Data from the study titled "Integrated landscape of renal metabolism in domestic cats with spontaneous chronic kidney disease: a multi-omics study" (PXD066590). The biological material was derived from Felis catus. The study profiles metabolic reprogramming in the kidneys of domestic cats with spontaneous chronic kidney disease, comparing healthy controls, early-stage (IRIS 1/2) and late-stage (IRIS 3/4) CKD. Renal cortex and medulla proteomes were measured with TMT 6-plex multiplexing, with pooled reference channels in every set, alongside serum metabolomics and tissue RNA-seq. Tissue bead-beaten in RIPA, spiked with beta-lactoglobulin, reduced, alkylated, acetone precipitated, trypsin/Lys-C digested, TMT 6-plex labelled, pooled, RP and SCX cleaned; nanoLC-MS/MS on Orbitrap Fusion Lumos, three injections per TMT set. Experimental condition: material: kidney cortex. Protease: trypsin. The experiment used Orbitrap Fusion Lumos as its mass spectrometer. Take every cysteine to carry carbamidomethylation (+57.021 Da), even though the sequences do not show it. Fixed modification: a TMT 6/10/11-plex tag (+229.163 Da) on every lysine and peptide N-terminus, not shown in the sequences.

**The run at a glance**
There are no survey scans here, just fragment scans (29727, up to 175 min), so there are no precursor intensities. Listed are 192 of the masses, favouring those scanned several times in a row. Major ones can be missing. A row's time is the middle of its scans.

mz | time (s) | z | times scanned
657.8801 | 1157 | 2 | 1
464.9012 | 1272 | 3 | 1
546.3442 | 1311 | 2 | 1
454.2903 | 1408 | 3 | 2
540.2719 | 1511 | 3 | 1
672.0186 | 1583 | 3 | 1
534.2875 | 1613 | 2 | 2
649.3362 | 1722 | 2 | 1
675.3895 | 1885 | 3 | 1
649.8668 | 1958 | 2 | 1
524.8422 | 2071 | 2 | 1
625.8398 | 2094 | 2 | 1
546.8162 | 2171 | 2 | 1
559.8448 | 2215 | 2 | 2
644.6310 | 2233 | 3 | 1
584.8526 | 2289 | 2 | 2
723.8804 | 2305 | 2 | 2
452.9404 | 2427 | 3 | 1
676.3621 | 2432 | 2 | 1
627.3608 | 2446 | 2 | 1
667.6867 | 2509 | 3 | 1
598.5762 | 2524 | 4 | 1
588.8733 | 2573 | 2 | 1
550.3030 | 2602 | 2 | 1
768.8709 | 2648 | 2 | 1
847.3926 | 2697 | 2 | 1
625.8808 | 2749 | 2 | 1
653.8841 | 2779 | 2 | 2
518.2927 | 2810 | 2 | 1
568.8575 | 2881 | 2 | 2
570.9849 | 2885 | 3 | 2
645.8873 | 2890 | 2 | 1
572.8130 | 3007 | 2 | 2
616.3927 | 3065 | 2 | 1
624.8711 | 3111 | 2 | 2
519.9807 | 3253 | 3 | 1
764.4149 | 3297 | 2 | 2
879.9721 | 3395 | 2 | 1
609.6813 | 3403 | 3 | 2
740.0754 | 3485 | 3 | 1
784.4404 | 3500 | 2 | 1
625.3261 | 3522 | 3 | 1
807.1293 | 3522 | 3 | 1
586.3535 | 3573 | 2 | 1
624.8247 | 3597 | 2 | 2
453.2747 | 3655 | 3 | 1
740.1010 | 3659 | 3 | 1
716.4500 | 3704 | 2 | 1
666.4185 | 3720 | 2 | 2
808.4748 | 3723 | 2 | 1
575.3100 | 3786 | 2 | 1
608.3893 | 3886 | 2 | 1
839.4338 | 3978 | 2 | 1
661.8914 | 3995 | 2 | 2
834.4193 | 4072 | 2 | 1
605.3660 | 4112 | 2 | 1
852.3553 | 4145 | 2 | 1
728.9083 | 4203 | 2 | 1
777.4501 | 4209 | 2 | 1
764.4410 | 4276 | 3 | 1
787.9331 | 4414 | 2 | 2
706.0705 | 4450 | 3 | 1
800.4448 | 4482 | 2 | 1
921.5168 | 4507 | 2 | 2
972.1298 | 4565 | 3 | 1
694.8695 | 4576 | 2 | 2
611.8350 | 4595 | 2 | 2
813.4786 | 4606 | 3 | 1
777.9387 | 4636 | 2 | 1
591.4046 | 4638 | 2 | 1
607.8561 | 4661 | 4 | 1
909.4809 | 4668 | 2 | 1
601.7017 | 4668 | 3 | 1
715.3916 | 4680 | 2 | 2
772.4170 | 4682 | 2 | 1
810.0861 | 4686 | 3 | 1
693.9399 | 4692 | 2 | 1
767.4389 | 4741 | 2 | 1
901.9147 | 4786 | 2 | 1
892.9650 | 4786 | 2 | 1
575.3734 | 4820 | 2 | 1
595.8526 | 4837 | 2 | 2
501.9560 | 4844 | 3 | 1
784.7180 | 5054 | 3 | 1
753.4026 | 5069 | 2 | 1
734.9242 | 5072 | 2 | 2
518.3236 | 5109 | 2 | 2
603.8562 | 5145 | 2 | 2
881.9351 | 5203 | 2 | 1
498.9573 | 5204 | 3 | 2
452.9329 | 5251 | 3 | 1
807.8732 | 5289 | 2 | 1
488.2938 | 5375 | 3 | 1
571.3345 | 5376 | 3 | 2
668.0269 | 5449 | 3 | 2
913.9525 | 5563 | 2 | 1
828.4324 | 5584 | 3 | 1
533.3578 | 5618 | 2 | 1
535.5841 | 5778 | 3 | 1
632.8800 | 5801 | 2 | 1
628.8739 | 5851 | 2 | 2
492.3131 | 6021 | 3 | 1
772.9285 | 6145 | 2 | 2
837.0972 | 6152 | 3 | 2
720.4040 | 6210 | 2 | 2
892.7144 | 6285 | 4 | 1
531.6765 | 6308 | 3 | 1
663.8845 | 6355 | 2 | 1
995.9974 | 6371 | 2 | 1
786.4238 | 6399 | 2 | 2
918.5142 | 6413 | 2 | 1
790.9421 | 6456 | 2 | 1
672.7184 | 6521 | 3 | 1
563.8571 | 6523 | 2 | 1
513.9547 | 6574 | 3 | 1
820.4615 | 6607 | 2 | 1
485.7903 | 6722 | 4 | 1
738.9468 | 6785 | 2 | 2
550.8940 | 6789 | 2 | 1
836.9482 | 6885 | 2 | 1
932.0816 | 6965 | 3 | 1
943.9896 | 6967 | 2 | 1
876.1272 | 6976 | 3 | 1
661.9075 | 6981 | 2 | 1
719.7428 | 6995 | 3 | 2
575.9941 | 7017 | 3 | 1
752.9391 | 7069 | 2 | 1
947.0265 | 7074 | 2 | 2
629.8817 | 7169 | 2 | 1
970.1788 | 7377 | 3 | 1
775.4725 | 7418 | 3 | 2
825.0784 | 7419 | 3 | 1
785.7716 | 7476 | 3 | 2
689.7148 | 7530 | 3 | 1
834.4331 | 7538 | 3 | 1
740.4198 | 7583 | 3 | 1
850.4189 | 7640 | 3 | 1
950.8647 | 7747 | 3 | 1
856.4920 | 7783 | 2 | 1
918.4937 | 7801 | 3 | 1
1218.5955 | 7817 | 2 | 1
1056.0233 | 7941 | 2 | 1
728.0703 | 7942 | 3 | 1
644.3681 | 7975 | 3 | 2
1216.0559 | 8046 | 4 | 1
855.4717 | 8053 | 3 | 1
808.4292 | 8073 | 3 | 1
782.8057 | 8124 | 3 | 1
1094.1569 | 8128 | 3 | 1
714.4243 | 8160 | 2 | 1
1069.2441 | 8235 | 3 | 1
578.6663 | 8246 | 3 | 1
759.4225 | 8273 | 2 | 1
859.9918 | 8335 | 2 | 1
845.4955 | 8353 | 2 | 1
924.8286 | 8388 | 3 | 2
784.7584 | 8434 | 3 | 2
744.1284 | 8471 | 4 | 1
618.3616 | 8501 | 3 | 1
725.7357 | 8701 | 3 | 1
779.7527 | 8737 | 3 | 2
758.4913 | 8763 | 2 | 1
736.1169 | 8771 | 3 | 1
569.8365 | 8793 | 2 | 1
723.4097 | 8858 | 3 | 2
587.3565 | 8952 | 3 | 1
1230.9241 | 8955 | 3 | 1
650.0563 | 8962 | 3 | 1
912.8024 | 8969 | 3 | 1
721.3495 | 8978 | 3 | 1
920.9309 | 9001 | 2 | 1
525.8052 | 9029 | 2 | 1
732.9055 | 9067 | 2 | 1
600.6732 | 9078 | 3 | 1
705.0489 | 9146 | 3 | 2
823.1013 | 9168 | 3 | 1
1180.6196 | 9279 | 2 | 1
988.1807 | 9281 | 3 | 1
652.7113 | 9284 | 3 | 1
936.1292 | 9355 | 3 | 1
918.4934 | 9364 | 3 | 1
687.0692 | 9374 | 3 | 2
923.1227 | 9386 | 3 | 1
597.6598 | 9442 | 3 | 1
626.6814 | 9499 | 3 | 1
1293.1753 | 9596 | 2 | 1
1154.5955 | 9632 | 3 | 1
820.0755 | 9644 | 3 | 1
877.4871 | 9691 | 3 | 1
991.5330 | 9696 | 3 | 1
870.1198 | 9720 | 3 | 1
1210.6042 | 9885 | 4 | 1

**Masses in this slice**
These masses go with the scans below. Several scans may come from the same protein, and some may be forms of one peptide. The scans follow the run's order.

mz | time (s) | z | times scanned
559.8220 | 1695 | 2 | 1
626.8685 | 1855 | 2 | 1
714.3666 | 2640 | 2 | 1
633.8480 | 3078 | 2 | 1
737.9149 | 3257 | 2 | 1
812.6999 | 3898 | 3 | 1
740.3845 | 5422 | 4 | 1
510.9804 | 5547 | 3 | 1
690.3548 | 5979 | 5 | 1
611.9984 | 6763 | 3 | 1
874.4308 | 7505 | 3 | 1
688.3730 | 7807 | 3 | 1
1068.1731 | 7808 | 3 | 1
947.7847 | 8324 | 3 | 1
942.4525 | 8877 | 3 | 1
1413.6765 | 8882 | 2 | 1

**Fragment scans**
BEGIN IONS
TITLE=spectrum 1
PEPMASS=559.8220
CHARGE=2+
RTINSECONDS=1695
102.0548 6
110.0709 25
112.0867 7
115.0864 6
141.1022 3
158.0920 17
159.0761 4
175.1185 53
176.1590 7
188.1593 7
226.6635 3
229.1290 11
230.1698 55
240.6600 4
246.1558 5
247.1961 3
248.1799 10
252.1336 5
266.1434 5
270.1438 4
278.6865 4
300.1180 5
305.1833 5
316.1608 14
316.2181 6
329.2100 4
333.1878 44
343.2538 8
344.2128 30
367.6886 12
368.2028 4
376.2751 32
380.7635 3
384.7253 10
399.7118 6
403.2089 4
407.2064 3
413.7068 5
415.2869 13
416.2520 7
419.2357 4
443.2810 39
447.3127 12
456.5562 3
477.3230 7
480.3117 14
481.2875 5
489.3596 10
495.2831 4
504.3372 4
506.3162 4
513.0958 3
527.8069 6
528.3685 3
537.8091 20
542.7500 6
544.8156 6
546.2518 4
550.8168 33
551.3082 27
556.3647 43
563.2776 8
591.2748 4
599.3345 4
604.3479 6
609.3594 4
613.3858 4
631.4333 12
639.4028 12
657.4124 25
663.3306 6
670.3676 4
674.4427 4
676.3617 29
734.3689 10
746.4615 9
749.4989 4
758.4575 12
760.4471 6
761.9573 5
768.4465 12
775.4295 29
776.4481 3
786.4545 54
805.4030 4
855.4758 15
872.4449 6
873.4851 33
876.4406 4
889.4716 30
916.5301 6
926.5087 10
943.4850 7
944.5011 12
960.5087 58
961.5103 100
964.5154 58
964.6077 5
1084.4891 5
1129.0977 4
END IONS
Candidate: NVLTESAR
Match probability: 0.99
Source protein: ES1 protein homolog, mitochondrial (A0ABI7YWJ1)
Peaks accounted for: 102.0548 = immonium E, 112.0867 = immonium R-NH3, 158.0920 = y1-NH3, 159.0761 = int SA, 175.1185 = y1, 229.1290 = y2-NH3, 230.1698 = tag ion, 246.1558 = y2, 316.1608 = y3-NH3, 316.2181 = a1, 333.1878 = y3, 344.2128 = b1, 415.2869 = a2, 443.2810 = b2, 528.3685 = a3, 546.2518 = y5-NH3, 550.8168 = prec-H2O^2, 551.3082 = prec-NH3^2, 556.3647 = b3, 563.2776 = y5, 639.4028 = b4-H2O, 657.4124 = b4, 676.3617 = y6, 758.4575 = a5, 768.4465 = b5-H2O, 775.4295 = y7, 786.4545 = b5, 855.4758 = b6-H2O, 873.4851 = b6, 926.5087 = b7-H2O

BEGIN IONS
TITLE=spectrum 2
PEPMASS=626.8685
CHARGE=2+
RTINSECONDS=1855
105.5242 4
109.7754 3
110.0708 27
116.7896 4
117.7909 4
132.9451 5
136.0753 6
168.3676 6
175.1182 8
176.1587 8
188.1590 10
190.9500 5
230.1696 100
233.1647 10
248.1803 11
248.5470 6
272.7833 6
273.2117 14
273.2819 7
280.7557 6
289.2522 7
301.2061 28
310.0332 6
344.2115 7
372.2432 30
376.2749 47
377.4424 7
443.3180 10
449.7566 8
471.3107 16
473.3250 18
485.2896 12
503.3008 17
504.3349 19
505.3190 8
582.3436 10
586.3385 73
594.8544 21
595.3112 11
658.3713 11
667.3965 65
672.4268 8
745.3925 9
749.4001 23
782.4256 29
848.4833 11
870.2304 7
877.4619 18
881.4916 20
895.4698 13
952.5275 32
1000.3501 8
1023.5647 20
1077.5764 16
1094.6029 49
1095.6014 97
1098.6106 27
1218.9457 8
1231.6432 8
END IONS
Candidate: AAVDYQK
Match probability: 0.99
Source protein: S-adenosylmethionine synthase (MAT2A, A0ABI7W138)
Peaks accounted for: 136.0753 = immonium Y, 230.1696 = tag ion, 273.2117 = a1, 301.2061 = b1, 372.2432 = b2, 376.2749 = y1, 443.3180 = a3, 471.3107 = b3, 504.3349 = y2, 586.3385 = b4, 667.3965 = y3, 749.4001 = b5, 782.4256 = y4, 877.4619 = b6, 881.4916 = y5, 952.5275 = y6

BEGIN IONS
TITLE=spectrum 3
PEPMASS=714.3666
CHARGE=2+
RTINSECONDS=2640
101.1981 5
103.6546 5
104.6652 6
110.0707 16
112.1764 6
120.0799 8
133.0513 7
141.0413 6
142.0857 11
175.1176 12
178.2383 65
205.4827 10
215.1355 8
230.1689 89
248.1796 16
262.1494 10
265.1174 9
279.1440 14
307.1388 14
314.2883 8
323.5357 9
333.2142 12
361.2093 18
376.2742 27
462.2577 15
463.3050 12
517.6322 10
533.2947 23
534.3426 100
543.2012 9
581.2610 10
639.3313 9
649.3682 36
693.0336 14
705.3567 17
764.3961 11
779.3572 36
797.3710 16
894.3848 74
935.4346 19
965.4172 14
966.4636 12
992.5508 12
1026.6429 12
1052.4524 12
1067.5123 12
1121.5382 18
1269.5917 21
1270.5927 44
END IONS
Candidate: MTAMDN[+0.9840]ASK
Match probability: 0.99
Source protein: ATP synthase subunit gamma (ATP5F1C, A0ABI7YGW2)
Peaks accounted for: 230.1689 = tag ion, 333.2142 = a1, 361.2093 = b1, 376.2742 = y1, 462.2577 = b2, 463.3050 = y2, 533.2947 = b3, 534.3426 = y3, 649.3682 = y4, 705.3567 = prec-H2O^2, 764.3961 = y5, 779.3572 = b5, 894.3848 = b6, 965.4172 = b7, 966.4636 = y7, 1052.4524 = b8, 1067.5123 = y8

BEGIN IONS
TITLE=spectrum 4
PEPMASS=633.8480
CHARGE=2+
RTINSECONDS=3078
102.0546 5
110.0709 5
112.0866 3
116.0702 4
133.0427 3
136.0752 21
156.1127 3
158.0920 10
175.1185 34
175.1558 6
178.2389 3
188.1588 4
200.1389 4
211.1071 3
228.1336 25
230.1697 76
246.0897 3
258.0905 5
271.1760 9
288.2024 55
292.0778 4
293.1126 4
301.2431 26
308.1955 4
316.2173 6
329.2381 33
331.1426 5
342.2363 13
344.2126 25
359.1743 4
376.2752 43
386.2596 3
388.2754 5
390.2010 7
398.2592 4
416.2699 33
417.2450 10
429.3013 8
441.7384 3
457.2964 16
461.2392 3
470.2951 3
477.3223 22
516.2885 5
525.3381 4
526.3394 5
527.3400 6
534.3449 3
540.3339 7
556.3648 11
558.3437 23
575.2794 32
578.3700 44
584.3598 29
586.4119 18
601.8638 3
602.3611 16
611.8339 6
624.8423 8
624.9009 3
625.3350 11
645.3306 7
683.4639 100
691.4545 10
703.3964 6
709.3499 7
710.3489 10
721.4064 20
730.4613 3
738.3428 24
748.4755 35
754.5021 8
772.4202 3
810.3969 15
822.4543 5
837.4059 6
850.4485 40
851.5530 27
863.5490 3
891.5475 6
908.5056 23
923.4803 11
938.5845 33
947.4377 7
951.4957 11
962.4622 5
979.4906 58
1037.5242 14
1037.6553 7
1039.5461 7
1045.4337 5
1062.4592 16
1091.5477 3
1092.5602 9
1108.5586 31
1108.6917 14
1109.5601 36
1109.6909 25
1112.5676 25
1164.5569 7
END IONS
Candidate: NITYEELR
Match probability: 0.99
Source protein: OCIA domain-containing protein 1 (OCIAD1, A0ABI7W5U7)
Peaks accounted for: 102.0546 = immonium E, 112.0866 = immonium R-NH3, 136.0752 = immonium Y, 158.0920 = y1-NH3, 175.1185 = y1, 230.1697 = tag ion, 271.1760 = y2-NH3, 288.2024 = y2, 316.2173 = a1, 344.2126 = b1, 417.2450 = y3, 429.3013 = a2, 457.2964 = b2, 540.3339 = b3-H2O, 558.3437 = b3, 624.8423 = prec-H2O^2, 625.3350 = prec-NH3^2, 703.3964 = b4-H2O, 709.3499 = y5, 721.4064 = b4, 810.3969 = y6, 822.4543 = a5, 850.4485 = b5, 923.4803 = y7, 951.4957 = a6, 962.4622 = b6-NH3, 979.4906 = b6

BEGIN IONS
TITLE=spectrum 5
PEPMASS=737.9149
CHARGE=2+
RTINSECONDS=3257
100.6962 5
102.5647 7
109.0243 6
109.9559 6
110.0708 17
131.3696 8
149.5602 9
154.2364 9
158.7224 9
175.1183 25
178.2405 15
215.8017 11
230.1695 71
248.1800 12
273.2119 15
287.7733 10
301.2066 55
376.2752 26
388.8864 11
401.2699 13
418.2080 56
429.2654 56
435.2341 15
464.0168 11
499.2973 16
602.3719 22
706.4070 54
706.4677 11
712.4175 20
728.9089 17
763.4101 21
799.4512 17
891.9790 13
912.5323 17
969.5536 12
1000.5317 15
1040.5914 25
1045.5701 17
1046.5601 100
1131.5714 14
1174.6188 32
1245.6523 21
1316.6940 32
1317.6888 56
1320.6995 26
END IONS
Candidate: AQPSVSLGAPYR
Match probability: 0.99
Source protein: RRM domain-containing protein (RBM14, A0ABI8ARP5)
Peaks accounted for: 175.1183 = y1, 230.1695 = tag ion, 273.2119 = a1, 301.2066 = b1, 401.2699 = a2, 418.2080 = y3-NH3, 429.2654 = b2, 435.2341 = y3, 712.4175 = b5, 728.9089 = prec-H2O^2, 763.4101 = y7, 799.4512 = b6, 912.5323 = b7, 969.5536 = b8, 1040.5914 = b9, 1046.5601 = y10, 1174.6188 = y11

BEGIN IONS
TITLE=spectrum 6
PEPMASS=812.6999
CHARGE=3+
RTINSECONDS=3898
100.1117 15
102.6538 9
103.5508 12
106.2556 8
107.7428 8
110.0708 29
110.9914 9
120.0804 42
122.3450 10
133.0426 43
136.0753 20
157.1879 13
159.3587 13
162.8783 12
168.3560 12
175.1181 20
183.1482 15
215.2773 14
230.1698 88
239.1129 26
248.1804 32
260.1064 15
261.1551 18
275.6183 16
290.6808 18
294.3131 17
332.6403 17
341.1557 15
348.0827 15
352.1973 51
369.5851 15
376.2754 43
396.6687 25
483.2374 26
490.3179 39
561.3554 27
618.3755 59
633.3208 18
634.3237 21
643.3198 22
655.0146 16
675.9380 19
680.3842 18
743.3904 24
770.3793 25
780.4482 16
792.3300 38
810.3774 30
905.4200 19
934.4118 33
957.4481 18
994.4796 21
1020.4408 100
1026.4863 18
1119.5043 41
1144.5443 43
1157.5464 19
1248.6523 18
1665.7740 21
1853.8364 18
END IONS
Candidate: CCNQLDVCYDTCGANK
Match probability: 0.99
Source protein: Phospholipase A2 group XIIB (PLA2G12B, A0ABI7YKS0)
Peaks accounted for: 133.0426 = immonium C(cam), 136.0753 = immonium Y, 230.1698 = tag ion, 376.2754 = y1, 490.3179 = y2, 561.3554 = y3, 618.3755 = y4, 792.3300 = b4, 905.4200 = b5, 994.4796 = y7, 1020.4408 = b6, 1119.5043 = b7, 1157.5464 = y8

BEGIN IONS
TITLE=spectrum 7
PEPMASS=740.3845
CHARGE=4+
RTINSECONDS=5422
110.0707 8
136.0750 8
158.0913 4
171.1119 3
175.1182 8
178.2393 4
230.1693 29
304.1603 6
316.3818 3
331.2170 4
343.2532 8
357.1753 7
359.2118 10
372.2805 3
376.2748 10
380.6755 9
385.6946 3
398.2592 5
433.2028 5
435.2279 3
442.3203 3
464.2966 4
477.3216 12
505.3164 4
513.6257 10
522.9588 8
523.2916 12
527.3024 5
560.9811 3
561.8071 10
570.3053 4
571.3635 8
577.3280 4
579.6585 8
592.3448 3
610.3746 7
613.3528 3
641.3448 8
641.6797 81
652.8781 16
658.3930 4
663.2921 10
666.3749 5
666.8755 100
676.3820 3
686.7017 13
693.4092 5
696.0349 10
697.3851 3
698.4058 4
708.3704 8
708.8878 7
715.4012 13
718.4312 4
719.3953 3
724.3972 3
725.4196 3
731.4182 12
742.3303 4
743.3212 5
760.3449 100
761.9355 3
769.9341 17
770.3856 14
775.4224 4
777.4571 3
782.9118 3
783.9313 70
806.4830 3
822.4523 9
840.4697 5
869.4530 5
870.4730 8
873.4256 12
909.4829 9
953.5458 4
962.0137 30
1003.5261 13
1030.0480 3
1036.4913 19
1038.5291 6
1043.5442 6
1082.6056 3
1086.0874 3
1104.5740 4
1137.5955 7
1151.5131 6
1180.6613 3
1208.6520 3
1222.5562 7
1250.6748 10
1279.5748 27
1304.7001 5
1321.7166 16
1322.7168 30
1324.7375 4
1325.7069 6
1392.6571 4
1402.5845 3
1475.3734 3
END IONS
Candidate: EPNAEVPRPIPHIGADYIPTEEER
Match probability: 0.99
Source protein: OCIA domain-containing protein 1 (OCIAD1, A0ABI7W5U7)
Peaks accounted for: 110.0707 = immonium H, 136.0750 = immonium Y, 158.0913 = y1-NH3, 171.1119 = int IG, 175.1182 = y1, 230.1693 = tag ion, 304.1603 = y2, 331.2170 = a1, 357.1753 = int IGAD, 359.2118 = b1, 380.6755 = y6^2, 433.2028 = y3, 464.2966 = int PRPI, 522.9588 = b12^3, 523.2916 = b12^3 iso1, 561.8071 = b8^2, 570.3053 = b3, 579.6585 = b14^3, 613.3528 = a4, 641.3448 = b4, 641.6797 = b16^3, 663.2921 = y5, 666.8755 = b10^2, 696.0349 = b17^3, 698.4058 = int PRPIPH, 715.4012 = b11^2, 742.3303 = y6-H2O, 743.3212 = y6-NH3, 760.3449 = y6, 770.3856 = b5, 775.4224 = b12-NH3^2, 783.9313 = b12^2, 840.4697 = b13^2, 869.4530 = b6, 873.4256 = y7, 962.0137 = b16^2, 1036.4913 = y8, 1043.5442 = b17^2, 1151.5131 = y9, 1222.5562 = y10, 1279.5748 = y11, 1392.6571 = y12

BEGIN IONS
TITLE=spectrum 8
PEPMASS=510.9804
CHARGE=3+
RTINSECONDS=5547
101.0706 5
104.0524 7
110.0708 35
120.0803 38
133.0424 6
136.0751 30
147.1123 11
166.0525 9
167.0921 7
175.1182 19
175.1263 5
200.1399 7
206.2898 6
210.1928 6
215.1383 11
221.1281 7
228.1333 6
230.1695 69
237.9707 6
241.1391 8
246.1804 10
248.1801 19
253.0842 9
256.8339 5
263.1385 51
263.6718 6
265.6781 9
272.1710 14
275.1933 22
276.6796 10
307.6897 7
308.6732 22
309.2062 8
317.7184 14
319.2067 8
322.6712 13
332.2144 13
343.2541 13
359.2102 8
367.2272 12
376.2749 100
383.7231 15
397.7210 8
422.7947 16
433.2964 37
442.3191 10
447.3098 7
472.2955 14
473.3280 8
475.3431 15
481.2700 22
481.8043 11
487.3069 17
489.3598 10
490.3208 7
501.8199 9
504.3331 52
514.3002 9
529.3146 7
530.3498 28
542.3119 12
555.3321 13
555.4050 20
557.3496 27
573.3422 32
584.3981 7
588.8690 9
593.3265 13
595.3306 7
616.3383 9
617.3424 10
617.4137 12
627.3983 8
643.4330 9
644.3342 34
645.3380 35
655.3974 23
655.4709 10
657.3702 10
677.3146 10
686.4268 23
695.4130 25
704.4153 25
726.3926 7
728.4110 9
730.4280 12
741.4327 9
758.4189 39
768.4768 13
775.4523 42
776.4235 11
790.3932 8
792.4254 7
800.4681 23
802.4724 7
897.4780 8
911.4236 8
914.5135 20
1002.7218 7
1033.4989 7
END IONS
Candidate: ELTLNNLQK
Match probability: 0.99
Source protein: CAP-Gly domain-containing protein (CLIP1, A0ABI8AHE6)
Peaks accounted for: 101.0706 = immonium Q, 230.1695 = tag ion, 359.2102 = b1, 376.2749 = y1, 472.2955 = b2, 487.3069 = y2-NH3, 504.3331 = y2, 555.3321 = b3-H2O, 573.3422 = b3, 617.4137 = y3, 686.4268 = b4, 800.4681 = b5, 897.4780 = b6-NH3, 914.5135 = b6

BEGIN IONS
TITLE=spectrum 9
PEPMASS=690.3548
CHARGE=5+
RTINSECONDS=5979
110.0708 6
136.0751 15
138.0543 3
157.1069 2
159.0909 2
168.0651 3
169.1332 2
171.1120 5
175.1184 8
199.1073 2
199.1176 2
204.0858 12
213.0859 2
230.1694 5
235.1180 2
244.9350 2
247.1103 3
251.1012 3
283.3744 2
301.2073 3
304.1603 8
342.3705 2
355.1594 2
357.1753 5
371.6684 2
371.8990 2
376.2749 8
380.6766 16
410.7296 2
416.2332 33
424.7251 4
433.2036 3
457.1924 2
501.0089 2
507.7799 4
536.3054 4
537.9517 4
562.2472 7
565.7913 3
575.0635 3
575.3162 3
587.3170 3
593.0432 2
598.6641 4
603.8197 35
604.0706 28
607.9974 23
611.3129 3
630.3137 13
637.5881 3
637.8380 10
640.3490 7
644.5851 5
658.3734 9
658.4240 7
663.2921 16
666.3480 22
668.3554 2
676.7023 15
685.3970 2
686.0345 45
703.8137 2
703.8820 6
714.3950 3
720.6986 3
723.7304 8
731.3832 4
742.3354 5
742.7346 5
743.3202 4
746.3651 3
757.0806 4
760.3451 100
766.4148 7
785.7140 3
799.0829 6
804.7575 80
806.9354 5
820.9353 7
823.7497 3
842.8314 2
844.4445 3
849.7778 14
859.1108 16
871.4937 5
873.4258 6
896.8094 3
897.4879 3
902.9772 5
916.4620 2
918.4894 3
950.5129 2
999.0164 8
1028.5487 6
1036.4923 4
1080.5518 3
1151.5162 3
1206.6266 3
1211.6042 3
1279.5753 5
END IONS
Compared with scan 7, the neutral mass is about 489.23 Da heavier. The peaks in common include scan 7's y3, y5, y6, y6^2, y7, y8, y9 and y11. Moved by the same mass, divided by the ion's charge: that scan's b12^2 to 1028.5487 (b16^2 here), b12^3 to 686.0345 (b16^3 here), b14^3 to 742.7346 (b18^3 here), b16^2 to 1206.6266 (b20^2 here), b16^3 to 804.7575 (b20^3 here).
Candidate: ADFREPNAEVPRPIPHIGADYIPTEEER
Match probability: 0.99
Source protein: OCIA domain-containing protein 1 (OCIAD1, A0ABI7W5U7)
Peaks accounted for: 110.0708 = immonium H, 136.0751 = immonium Y, 157.1069 = y1-H2O, 171.1120 = int IG, 175.1184 = y1, 199.1073 = int PT, 230.1694 = tag ion, 235.1180 = int PH, 301.2073 = b1, 304.1603 = y2, 357.1753 = int IGAD, 371.6684 = y6-H2O^2, 380.6766 = y6^2, 416.2332 = b2, 424.7251 = b5^2, 433.2036 = y3, 457.1924 = int PTEE, 537.9517 = b12^3, 562.2472 = y4, 565.7913 = b8^2, 607.9974 = b14^3, 630.3137 = b9^2, 640.3490 = b15^3, 663.2921 = y5, 686.0345 = b16^3, 723.7304 = b17^3, 742.3354 = y6-H2O, 742.7346 = b18^3, 743.3202 = y6-NH3, 760.3451 = y6, 766.4148 = b19^3, 804.7575 = b20^3, 859.1108 = b21^3, 873.4258 = y7, 896.8094 = b22^3, 902.9772 = b14-NH3^2, 1028.5487 = b16^2, 1036.4923 = y8, 1151.5162 = y9, 1206.6266 = b20^2, 1279.5753 = y11

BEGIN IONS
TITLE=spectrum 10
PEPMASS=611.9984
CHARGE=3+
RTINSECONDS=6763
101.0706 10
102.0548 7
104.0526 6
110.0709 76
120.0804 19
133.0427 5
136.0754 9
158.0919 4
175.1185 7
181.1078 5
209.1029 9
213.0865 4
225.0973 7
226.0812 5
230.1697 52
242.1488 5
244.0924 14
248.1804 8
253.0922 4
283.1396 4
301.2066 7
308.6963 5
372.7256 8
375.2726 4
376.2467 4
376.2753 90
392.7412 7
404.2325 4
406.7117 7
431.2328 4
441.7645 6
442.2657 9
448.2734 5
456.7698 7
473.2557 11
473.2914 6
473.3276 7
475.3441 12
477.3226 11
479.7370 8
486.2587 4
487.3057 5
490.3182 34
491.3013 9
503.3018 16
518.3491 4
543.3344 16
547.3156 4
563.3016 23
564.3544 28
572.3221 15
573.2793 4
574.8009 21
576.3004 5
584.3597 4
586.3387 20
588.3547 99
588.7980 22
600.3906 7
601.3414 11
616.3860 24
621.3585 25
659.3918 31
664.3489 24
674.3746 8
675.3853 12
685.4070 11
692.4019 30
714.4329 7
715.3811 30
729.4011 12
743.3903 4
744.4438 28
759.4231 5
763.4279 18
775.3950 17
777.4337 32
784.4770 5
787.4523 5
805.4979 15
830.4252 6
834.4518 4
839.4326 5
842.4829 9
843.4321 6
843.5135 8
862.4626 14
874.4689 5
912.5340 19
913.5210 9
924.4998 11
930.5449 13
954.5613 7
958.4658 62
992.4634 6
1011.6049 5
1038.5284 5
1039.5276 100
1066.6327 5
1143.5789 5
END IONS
Candidate: ENLEQDIAAMNK
Match probability: 0.99
Source protein: Dynamin-type G domain-containing protein (MFN2, A0ABI8AIN0)
Peaks accounted for: 101.0706 = immonium Q, 102.0548 = immonium E, 104.0526 = immonium M, 230.1697 = tag ion, 376.2753 = y1, 473.2557 = b2, 473.2914 = y2-NH3, 490.3182 = y2, 586.3387 = b3, 621.3585 = y3, 692.4019 = y4, 715.3811 = b4, 763.4279 = y5, 843.4321 = b5, 958.4658 = b6

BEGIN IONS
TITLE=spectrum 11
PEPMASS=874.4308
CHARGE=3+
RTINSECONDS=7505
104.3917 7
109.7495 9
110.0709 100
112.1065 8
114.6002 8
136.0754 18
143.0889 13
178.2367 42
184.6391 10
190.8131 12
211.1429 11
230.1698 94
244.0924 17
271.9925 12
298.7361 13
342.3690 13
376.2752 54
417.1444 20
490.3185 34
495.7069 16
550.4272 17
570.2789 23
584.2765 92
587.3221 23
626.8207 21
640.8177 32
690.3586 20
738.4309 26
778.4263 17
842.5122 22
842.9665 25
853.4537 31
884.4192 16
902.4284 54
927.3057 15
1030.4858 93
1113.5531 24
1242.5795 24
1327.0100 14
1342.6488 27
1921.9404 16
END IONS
Candidate: LDEAEDQHLVEMEDTFNK
Match probability: 0.99
Source protein: CAP-Gly domain-containing protein (CLIP1, A0ABI8AHE6)
Peaks accounted for: 110.0709 = immonium H, 230.1698 = tag ion, 244.0924 = int DQ, 376.2752 = y1, 490.3185 = y2, 584.2765 = b8^2, 587.3221 = b3, 640.8177 = b9^2, 690.3586 = b10^2, 738.4309 = y4, 853.4537 = y5, 884.4192 = b6-H2O, 902.4284 = b6, 1030.4858 = b7, 1113.5531 = y7, 1242.5795 = y8

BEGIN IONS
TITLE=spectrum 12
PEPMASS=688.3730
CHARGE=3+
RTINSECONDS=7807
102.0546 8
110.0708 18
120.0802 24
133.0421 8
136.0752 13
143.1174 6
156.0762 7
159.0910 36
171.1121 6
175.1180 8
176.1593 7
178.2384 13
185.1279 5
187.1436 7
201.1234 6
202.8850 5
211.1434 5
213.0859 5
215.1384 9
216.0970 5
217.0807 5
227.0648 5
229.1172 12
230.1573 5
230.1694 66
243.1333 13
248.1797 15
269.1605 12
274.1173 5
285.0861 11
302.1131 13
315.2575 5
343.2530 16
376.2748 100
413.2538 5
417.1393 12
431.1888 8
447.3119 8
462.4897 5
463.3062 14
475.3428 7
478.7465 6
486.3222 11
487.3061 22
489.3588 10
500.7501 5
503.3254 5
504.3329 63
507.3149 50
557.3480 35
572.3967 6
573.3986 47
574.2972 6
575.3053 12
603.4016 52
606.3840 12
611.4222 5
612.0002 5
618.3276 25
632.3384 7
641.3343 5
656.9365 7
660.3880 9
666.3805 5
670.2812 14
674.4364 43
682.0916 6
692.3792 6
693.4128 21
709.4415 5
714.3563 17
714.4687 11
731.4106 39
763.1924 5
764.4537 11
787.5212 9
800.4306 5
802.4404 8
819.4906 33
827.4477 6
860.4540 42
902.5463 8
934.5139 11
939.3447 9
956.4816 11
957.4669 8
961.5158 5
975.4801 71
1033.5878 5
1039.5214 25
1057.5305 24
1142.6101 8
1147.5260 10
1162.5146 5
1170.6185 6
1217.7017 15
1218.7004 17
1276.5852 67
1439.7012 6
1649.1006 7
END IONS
Candidate: TEGTLEDWDIAVQK
Match probability: 0.99
Source protein: RRM domain-containing protein (SART3, A0ABI8A6E9)
Peaks accounted for: 102.0546 = immonium E, 159.0910 = immonium W, 230.1694 = tag ion, 376.2748 = y1, 417.1393 = int DWD, 486.3222 = y2-H2O, 487.3061 = y2-NH3, 504.3329 = y2, 603.4016 = y3, 618.3276 = b4, 674.4364 = y4, 731.4106 = b5, 787.5212 = y5, 860.4540 = b6, 902.5463 = y6, 957.4669 = b7-H2O, 975.4801 = b7, 1276.5852 = b9

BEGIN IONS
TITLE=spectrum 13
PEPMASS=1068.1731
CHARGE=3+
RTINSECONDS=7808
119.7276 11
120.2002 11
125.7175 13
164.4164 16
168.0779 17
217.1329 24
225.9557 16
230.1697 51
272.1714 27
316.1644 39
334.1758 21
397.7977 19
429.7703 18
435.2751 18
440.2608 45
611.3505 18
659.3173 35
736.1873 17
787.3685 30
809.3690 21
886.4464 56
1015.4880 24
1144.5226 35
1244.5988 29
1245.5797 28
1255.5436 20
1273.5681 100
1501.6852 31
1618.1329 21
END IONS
Candidate: DQGEAGVEEEPFALGAEASNFQQEPAPR
Match probability: 0.90
Source protein: Synaptopodin (SYNPO, A0ABI7YHV3)
Peaks accounted for: 230.1697 = tag ion, 272.1714 = y2, 316.1644 = int PFA, 440.2608 = y4, 659.3173 = b4, 787.3685 = b6, 886.4464 = b7, 1015.4880 = b8, 1144.5226 = b9, 1244.5988 = y11, 1245.5797 = a10, 1273.5681 = b10, 1501.6852 = y14

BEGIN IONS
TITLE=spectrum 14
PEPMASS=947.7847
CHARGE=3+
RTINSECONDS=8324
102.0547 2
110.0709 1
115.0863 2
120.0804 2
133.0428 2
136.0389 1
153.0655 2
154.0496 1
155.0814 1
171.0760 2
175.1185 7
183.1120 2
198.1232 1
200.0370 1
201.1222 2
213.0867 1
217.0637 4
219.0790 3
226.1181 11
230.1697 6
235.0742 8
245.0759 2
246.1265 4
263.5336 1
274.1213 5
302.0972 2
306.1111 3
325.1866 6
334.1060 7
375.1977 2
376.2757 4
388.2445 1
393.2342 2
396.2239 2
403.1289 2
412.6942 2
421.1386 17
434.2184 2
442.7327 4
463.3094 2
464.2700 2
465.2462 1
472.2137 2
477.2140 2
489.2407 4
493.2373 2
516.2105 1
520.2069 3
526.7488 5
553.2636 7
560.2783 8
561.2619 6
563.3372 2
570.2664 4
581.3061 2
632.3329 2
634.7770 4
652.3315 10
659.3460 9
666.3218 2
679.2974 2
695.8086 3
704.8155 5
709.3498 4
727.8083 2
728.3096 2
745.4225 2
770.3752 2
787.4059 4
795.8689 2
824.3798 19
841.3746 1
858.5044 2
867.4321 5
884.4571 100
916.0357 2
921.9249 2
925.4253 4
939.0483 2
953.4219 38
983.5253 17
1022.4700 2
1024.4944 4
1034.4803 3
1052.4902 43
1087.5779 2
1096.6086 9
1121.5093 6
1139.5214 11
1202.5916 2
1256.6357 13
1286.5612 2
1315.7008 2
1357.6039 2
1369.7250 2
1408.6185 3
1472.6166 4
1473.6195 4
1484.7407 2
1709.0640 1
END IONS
Candidate: YCVGDEVSM[+15.9949]ADLCLVPQVANAER
Match probability: 0.99
Source protein: maleylacetoacetate isomerase (GSTZ1, A0ABI7ZNH4)
Peaks accounted for: 102.0547 = immonium E, 133.0428 = immonium C(cam), 175.1185 = y1, 198.1232 = int PQ-CO, 217.0637 = int SM[+15.9949]-H2O, 219.0790 = int M[+15.9949]A, 226.1181 = int PQ, 230.1697 = tag ion, 235.0742 = int SM[+15.9949], 245.0759 = int DE, 246.1265 = int LC-CO, 274.1213 = int LC, 302.0972 = int GDE, 306.1111 = int SM[+15.9949]A, 325.1866 = int VPQ, 334.1060 = int M[+15.9949]AD, 375.1977 = y3, 393.2342 = b1, 396.2239 = int PQVA, 421.1386 = int SM[+15.9949]AD, 434.2184 = y8-NH3^2, 442.7327 = y8^2, 472.2137 = y4-NH3, 489.2407 = y4, 553.2636 = b2, 560.2783 = y5, 581.3061 = int PQVANA, 652.3315 = b3, 659.3460 = y6, 709.3498 = b4, 770.3752 = y7-NH3, 787.4059 = y7, 824.3798 = b5, 867.4321 = y8-NH3, 884.4571 = y8, 925.4253 = a6, 953.4219 = b6, 983.5253 = y9, 1024.4944 = a7, 1034.4803 = b7-H2O, 1052.4902 = b7, 1096.6086 = y10, 1121.5093 = b8-H2O, 1139.5214 = b8, 1256.6357 = y11, 1286.5612 = b9, 1357.6039 = b10, 1369.7250 = y12, 1408.6185 = b11-CH4SO, 1472.6166 = b11, 1473.6195 = b11 iso1, 1484.7407 = y13

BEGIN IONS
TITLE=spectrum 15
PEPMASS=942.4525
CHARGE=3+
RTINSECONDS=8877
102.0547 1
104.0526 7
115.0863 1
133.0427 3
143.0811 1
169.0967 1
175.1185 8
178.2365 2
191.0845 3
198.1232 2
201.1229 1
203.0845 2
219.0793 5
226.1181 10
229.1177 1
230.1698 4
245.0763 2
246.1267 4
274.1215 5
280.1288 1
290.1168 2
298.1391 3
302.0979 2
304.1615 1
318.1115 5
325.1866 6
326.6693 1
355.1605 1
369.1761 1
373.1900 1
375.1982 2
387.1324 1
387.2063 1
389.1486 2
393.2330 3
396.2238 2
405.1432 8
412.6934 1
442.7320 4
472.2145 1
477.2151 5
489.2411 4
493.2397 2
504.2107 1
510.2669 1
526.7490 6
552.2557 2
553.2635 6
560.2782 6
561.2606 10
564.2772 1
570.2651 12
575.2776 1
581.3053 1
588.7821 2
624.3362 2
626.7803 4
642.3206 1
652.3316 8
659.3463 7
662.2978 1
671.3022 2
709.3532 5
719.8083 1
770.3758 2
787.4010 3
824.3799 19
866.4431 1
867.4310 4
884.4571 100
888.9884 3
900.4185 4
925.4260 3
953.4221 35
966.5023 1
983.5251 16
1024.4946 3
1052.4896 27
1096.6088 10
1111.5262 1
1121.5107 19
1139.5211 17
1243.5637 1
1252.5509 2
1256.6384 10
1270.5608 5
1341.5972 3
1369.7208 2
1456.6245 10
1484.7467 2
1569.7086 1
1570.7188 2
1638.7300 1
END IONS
Against scan 14, this peptide measures about 16.00 Da lighter. Recurring here: that scan's y7, y8, y8^2, y9, y10, y11, y12 and y13. Moved by the same mass: that scan's b9 to 1270.5608, b10 to 1341.5972, b11 to 1456.6245.
Candidate: YCVGDEVSMADLCLVPQVANAER
Match probability: 0.99
Source protein: maleylacetoacetate isomerase (GSTZ1, A0ABI7ZNH4)
Peaks accounted for: 102.0547 = immonium E, 104.0526 = immonium M, 133.0427 = immonium C(cam), 175.1185 = y1, 191.0845 = int SM-CO, 198.1232 = int PQ-CO, 201.1229 = int EV-CO, 203.0845 = int MA, 219.0793 = int SM, 226.1181 = int PQ, 229.1177 = int EV, 230.1698 = tag ion, 245.0763 = int DE, 246.1267 = int LC-CO, 274.1215 = int LC, 290.1168 = int SMA, 302.0979 = int GDE, 304.1615 = y2, 318.1115 = int MAD, 325.1866 = int VPQ, 373.1900 = int CLV, 375.1982 = y3, 387.2063 = int LCL, 389.1486 = int DLC, 393.2330 = b1, 396.2238 = int PQVA, 405.1432 = int SMAD, 442.7320 = y8^2, 472.2145 = y4-NH3, 489.2411 = y4, 510.2669 = int PQVAN, 553.2635 = b2, 560.2782 = y5, 581.3053 = int PQVANA, 624.3362 = a3, 642.3206 = y6-NH3, 652.3316 = b3, 659.3463 = y6, 709.3532 = b4, 770.3758 = y7-NH3, 787.4010 = y7, 824.3799 = b5, 866.4431 = y8-H2O, 867.4310 = y8-NH3, 884.4571 = y8, 925.4260 = a6, 953.4221 = b6, 966.5023 = y9-NH3, 983.5251 = y9, 1024.4946 = a7, 1052.4896 = b7, 1096.6088 = y10, 1111.5262 = a8, 1121.5107 = b8-H2O, 1139.5211 = b8, 1252.5509 = b9-H2O, 1256.6384 = y11, 1270.5608 = b9, 1341.5972 = b10, 1369.7208 = y12, 1456.6245 = b11, 1484.7467 = y13, 1569.7086 = b12, 1570.7188 = b12 iso1

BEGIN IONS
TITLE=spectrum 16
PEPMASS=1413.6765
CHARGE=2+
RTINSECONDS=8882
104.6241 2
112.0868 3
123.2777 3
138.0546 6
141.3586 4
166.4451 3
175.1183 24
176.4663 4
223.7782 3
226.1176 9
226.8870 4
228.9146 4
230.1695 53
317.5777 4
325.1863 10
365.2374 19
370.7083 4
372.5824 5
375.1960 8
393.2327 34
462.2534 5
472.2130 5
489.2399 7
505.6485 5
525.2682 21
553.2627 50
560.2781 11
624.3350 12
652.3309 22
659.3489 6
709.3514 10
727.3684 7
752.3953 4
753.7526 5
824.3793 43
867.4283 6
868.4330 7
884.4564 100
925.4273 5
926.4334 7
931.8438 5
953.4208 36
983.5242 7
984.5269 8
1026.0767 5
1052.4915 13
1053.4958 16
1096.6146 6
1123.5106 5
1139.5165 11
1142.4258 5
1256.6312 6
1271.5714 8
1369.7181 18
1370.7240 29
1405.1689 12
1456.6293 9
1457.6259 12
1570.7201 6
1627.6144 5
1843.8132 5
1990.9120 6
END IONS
Candidate: YCVGDEVSMADLCLVPQVANAER picked at isotope +1
Match probability: 0.99
Source protein: maleylacetoacetate isomerase (GSTZ1, A0ABI7ZNH4)
Peaks accounted for: 112.0868 = immonium R-NH3, 175.1183 = y1, 226.1176 = int PQ, 230.1695 = tag ion, 325.1863 = int VPQ, 365.2374 = a1, 375.1960 = y3, 393.2327 = b1, 472.2130 = y4-NH3, 489.2399 = y4, 525.2682 = a2, 553.2627 = b2, 560.2781 = y5, 624.3350 = a3, 652.3309 = b3, 659.3489 = y6, 709.3514 = b4, 824.3793 = b5, 867.4283 = y8-NH3, 868.4330 = y8-NH3 iso1, 884.4564 = y8, 925.4273 = a6, 926.4334 = a6 iso1, 953.4208 = b6, 983.5242 = y9, 984.5269 = y9 iso1, 1052.4915 = b7, 1053.4958 = b7 iso1, 1096.6146 = y10, 1139.5165 = b8, 1256.6312 = y11, 1369.7181 = y12, 1370.7240 = y12 iso1, 1456.6293 = b11, 1457.6259 = b11 iso1

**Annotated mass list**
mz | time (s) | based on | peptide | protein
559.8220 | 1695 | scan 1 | NVLTESAR | ES1 protein homolog, mitochondrial (A0ABI7YWJ1)
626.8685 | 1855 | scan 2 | AAVDYQK | MAT2A
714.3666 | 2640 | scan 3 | MTAMDN[+0.9840]ASK | ATP5F1C
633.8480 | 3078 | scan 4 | NITYEELR | OCIAD1
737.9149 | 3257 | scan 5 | AQPSVSLGAPYR | RBM14
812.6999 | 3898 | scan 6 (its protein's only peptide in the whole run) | CCNQLDVCYDTCGANK | PLA2G12B (rests on one peptide)
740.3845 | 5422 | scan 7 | EPNAEVPRPIPHIGADYIPTEEER | OCIAD1
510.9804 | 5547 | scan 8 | ELTLNNLQK | CLIP1
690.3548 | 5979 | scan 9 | ADFREPNAEVPRPIPHIGADYIPTEEER | OCIAD1
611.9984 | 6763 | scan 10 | ENLEQDIAAMNK | MFN2
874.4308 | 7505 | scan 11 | LDEAEDQHLVEMEDTFNK | CLIP1
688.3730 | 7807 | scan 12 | TEGTLEDWDIAVQK | SART3
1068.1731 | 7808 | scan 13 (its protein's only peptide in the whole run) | DQGEAGVEEEPFALGAEASNFQQEPAPR | SYNPO (rests on one peptide)
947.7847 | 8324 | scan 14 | YCVGDEVSM[+15.9949]ADLCLVPQVANAER | GSTZ1
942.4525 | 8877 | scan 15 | YCVGDEVSMADLCLVPQVANAER | GSTZ1
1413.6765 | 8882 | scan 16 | YCVGDEVSMADLCLVPQVANAER picked at isotope +1 | GSTZ1

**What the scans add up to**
- Scans 4, 7 and 9: 3 peptides of OCIA domain-containing protein 1 (OCIAD1, A0ABI7W5U7). These scans cover residues 61-88 and 254-261 of its 303 residues.
- Scans 8 and 11: 2 peptides of CAP-Gly domain-containing protein (CLIP1, A0ABI8AHE6). These scans cover residues 671-688 and 783-791 of its 2150 residues.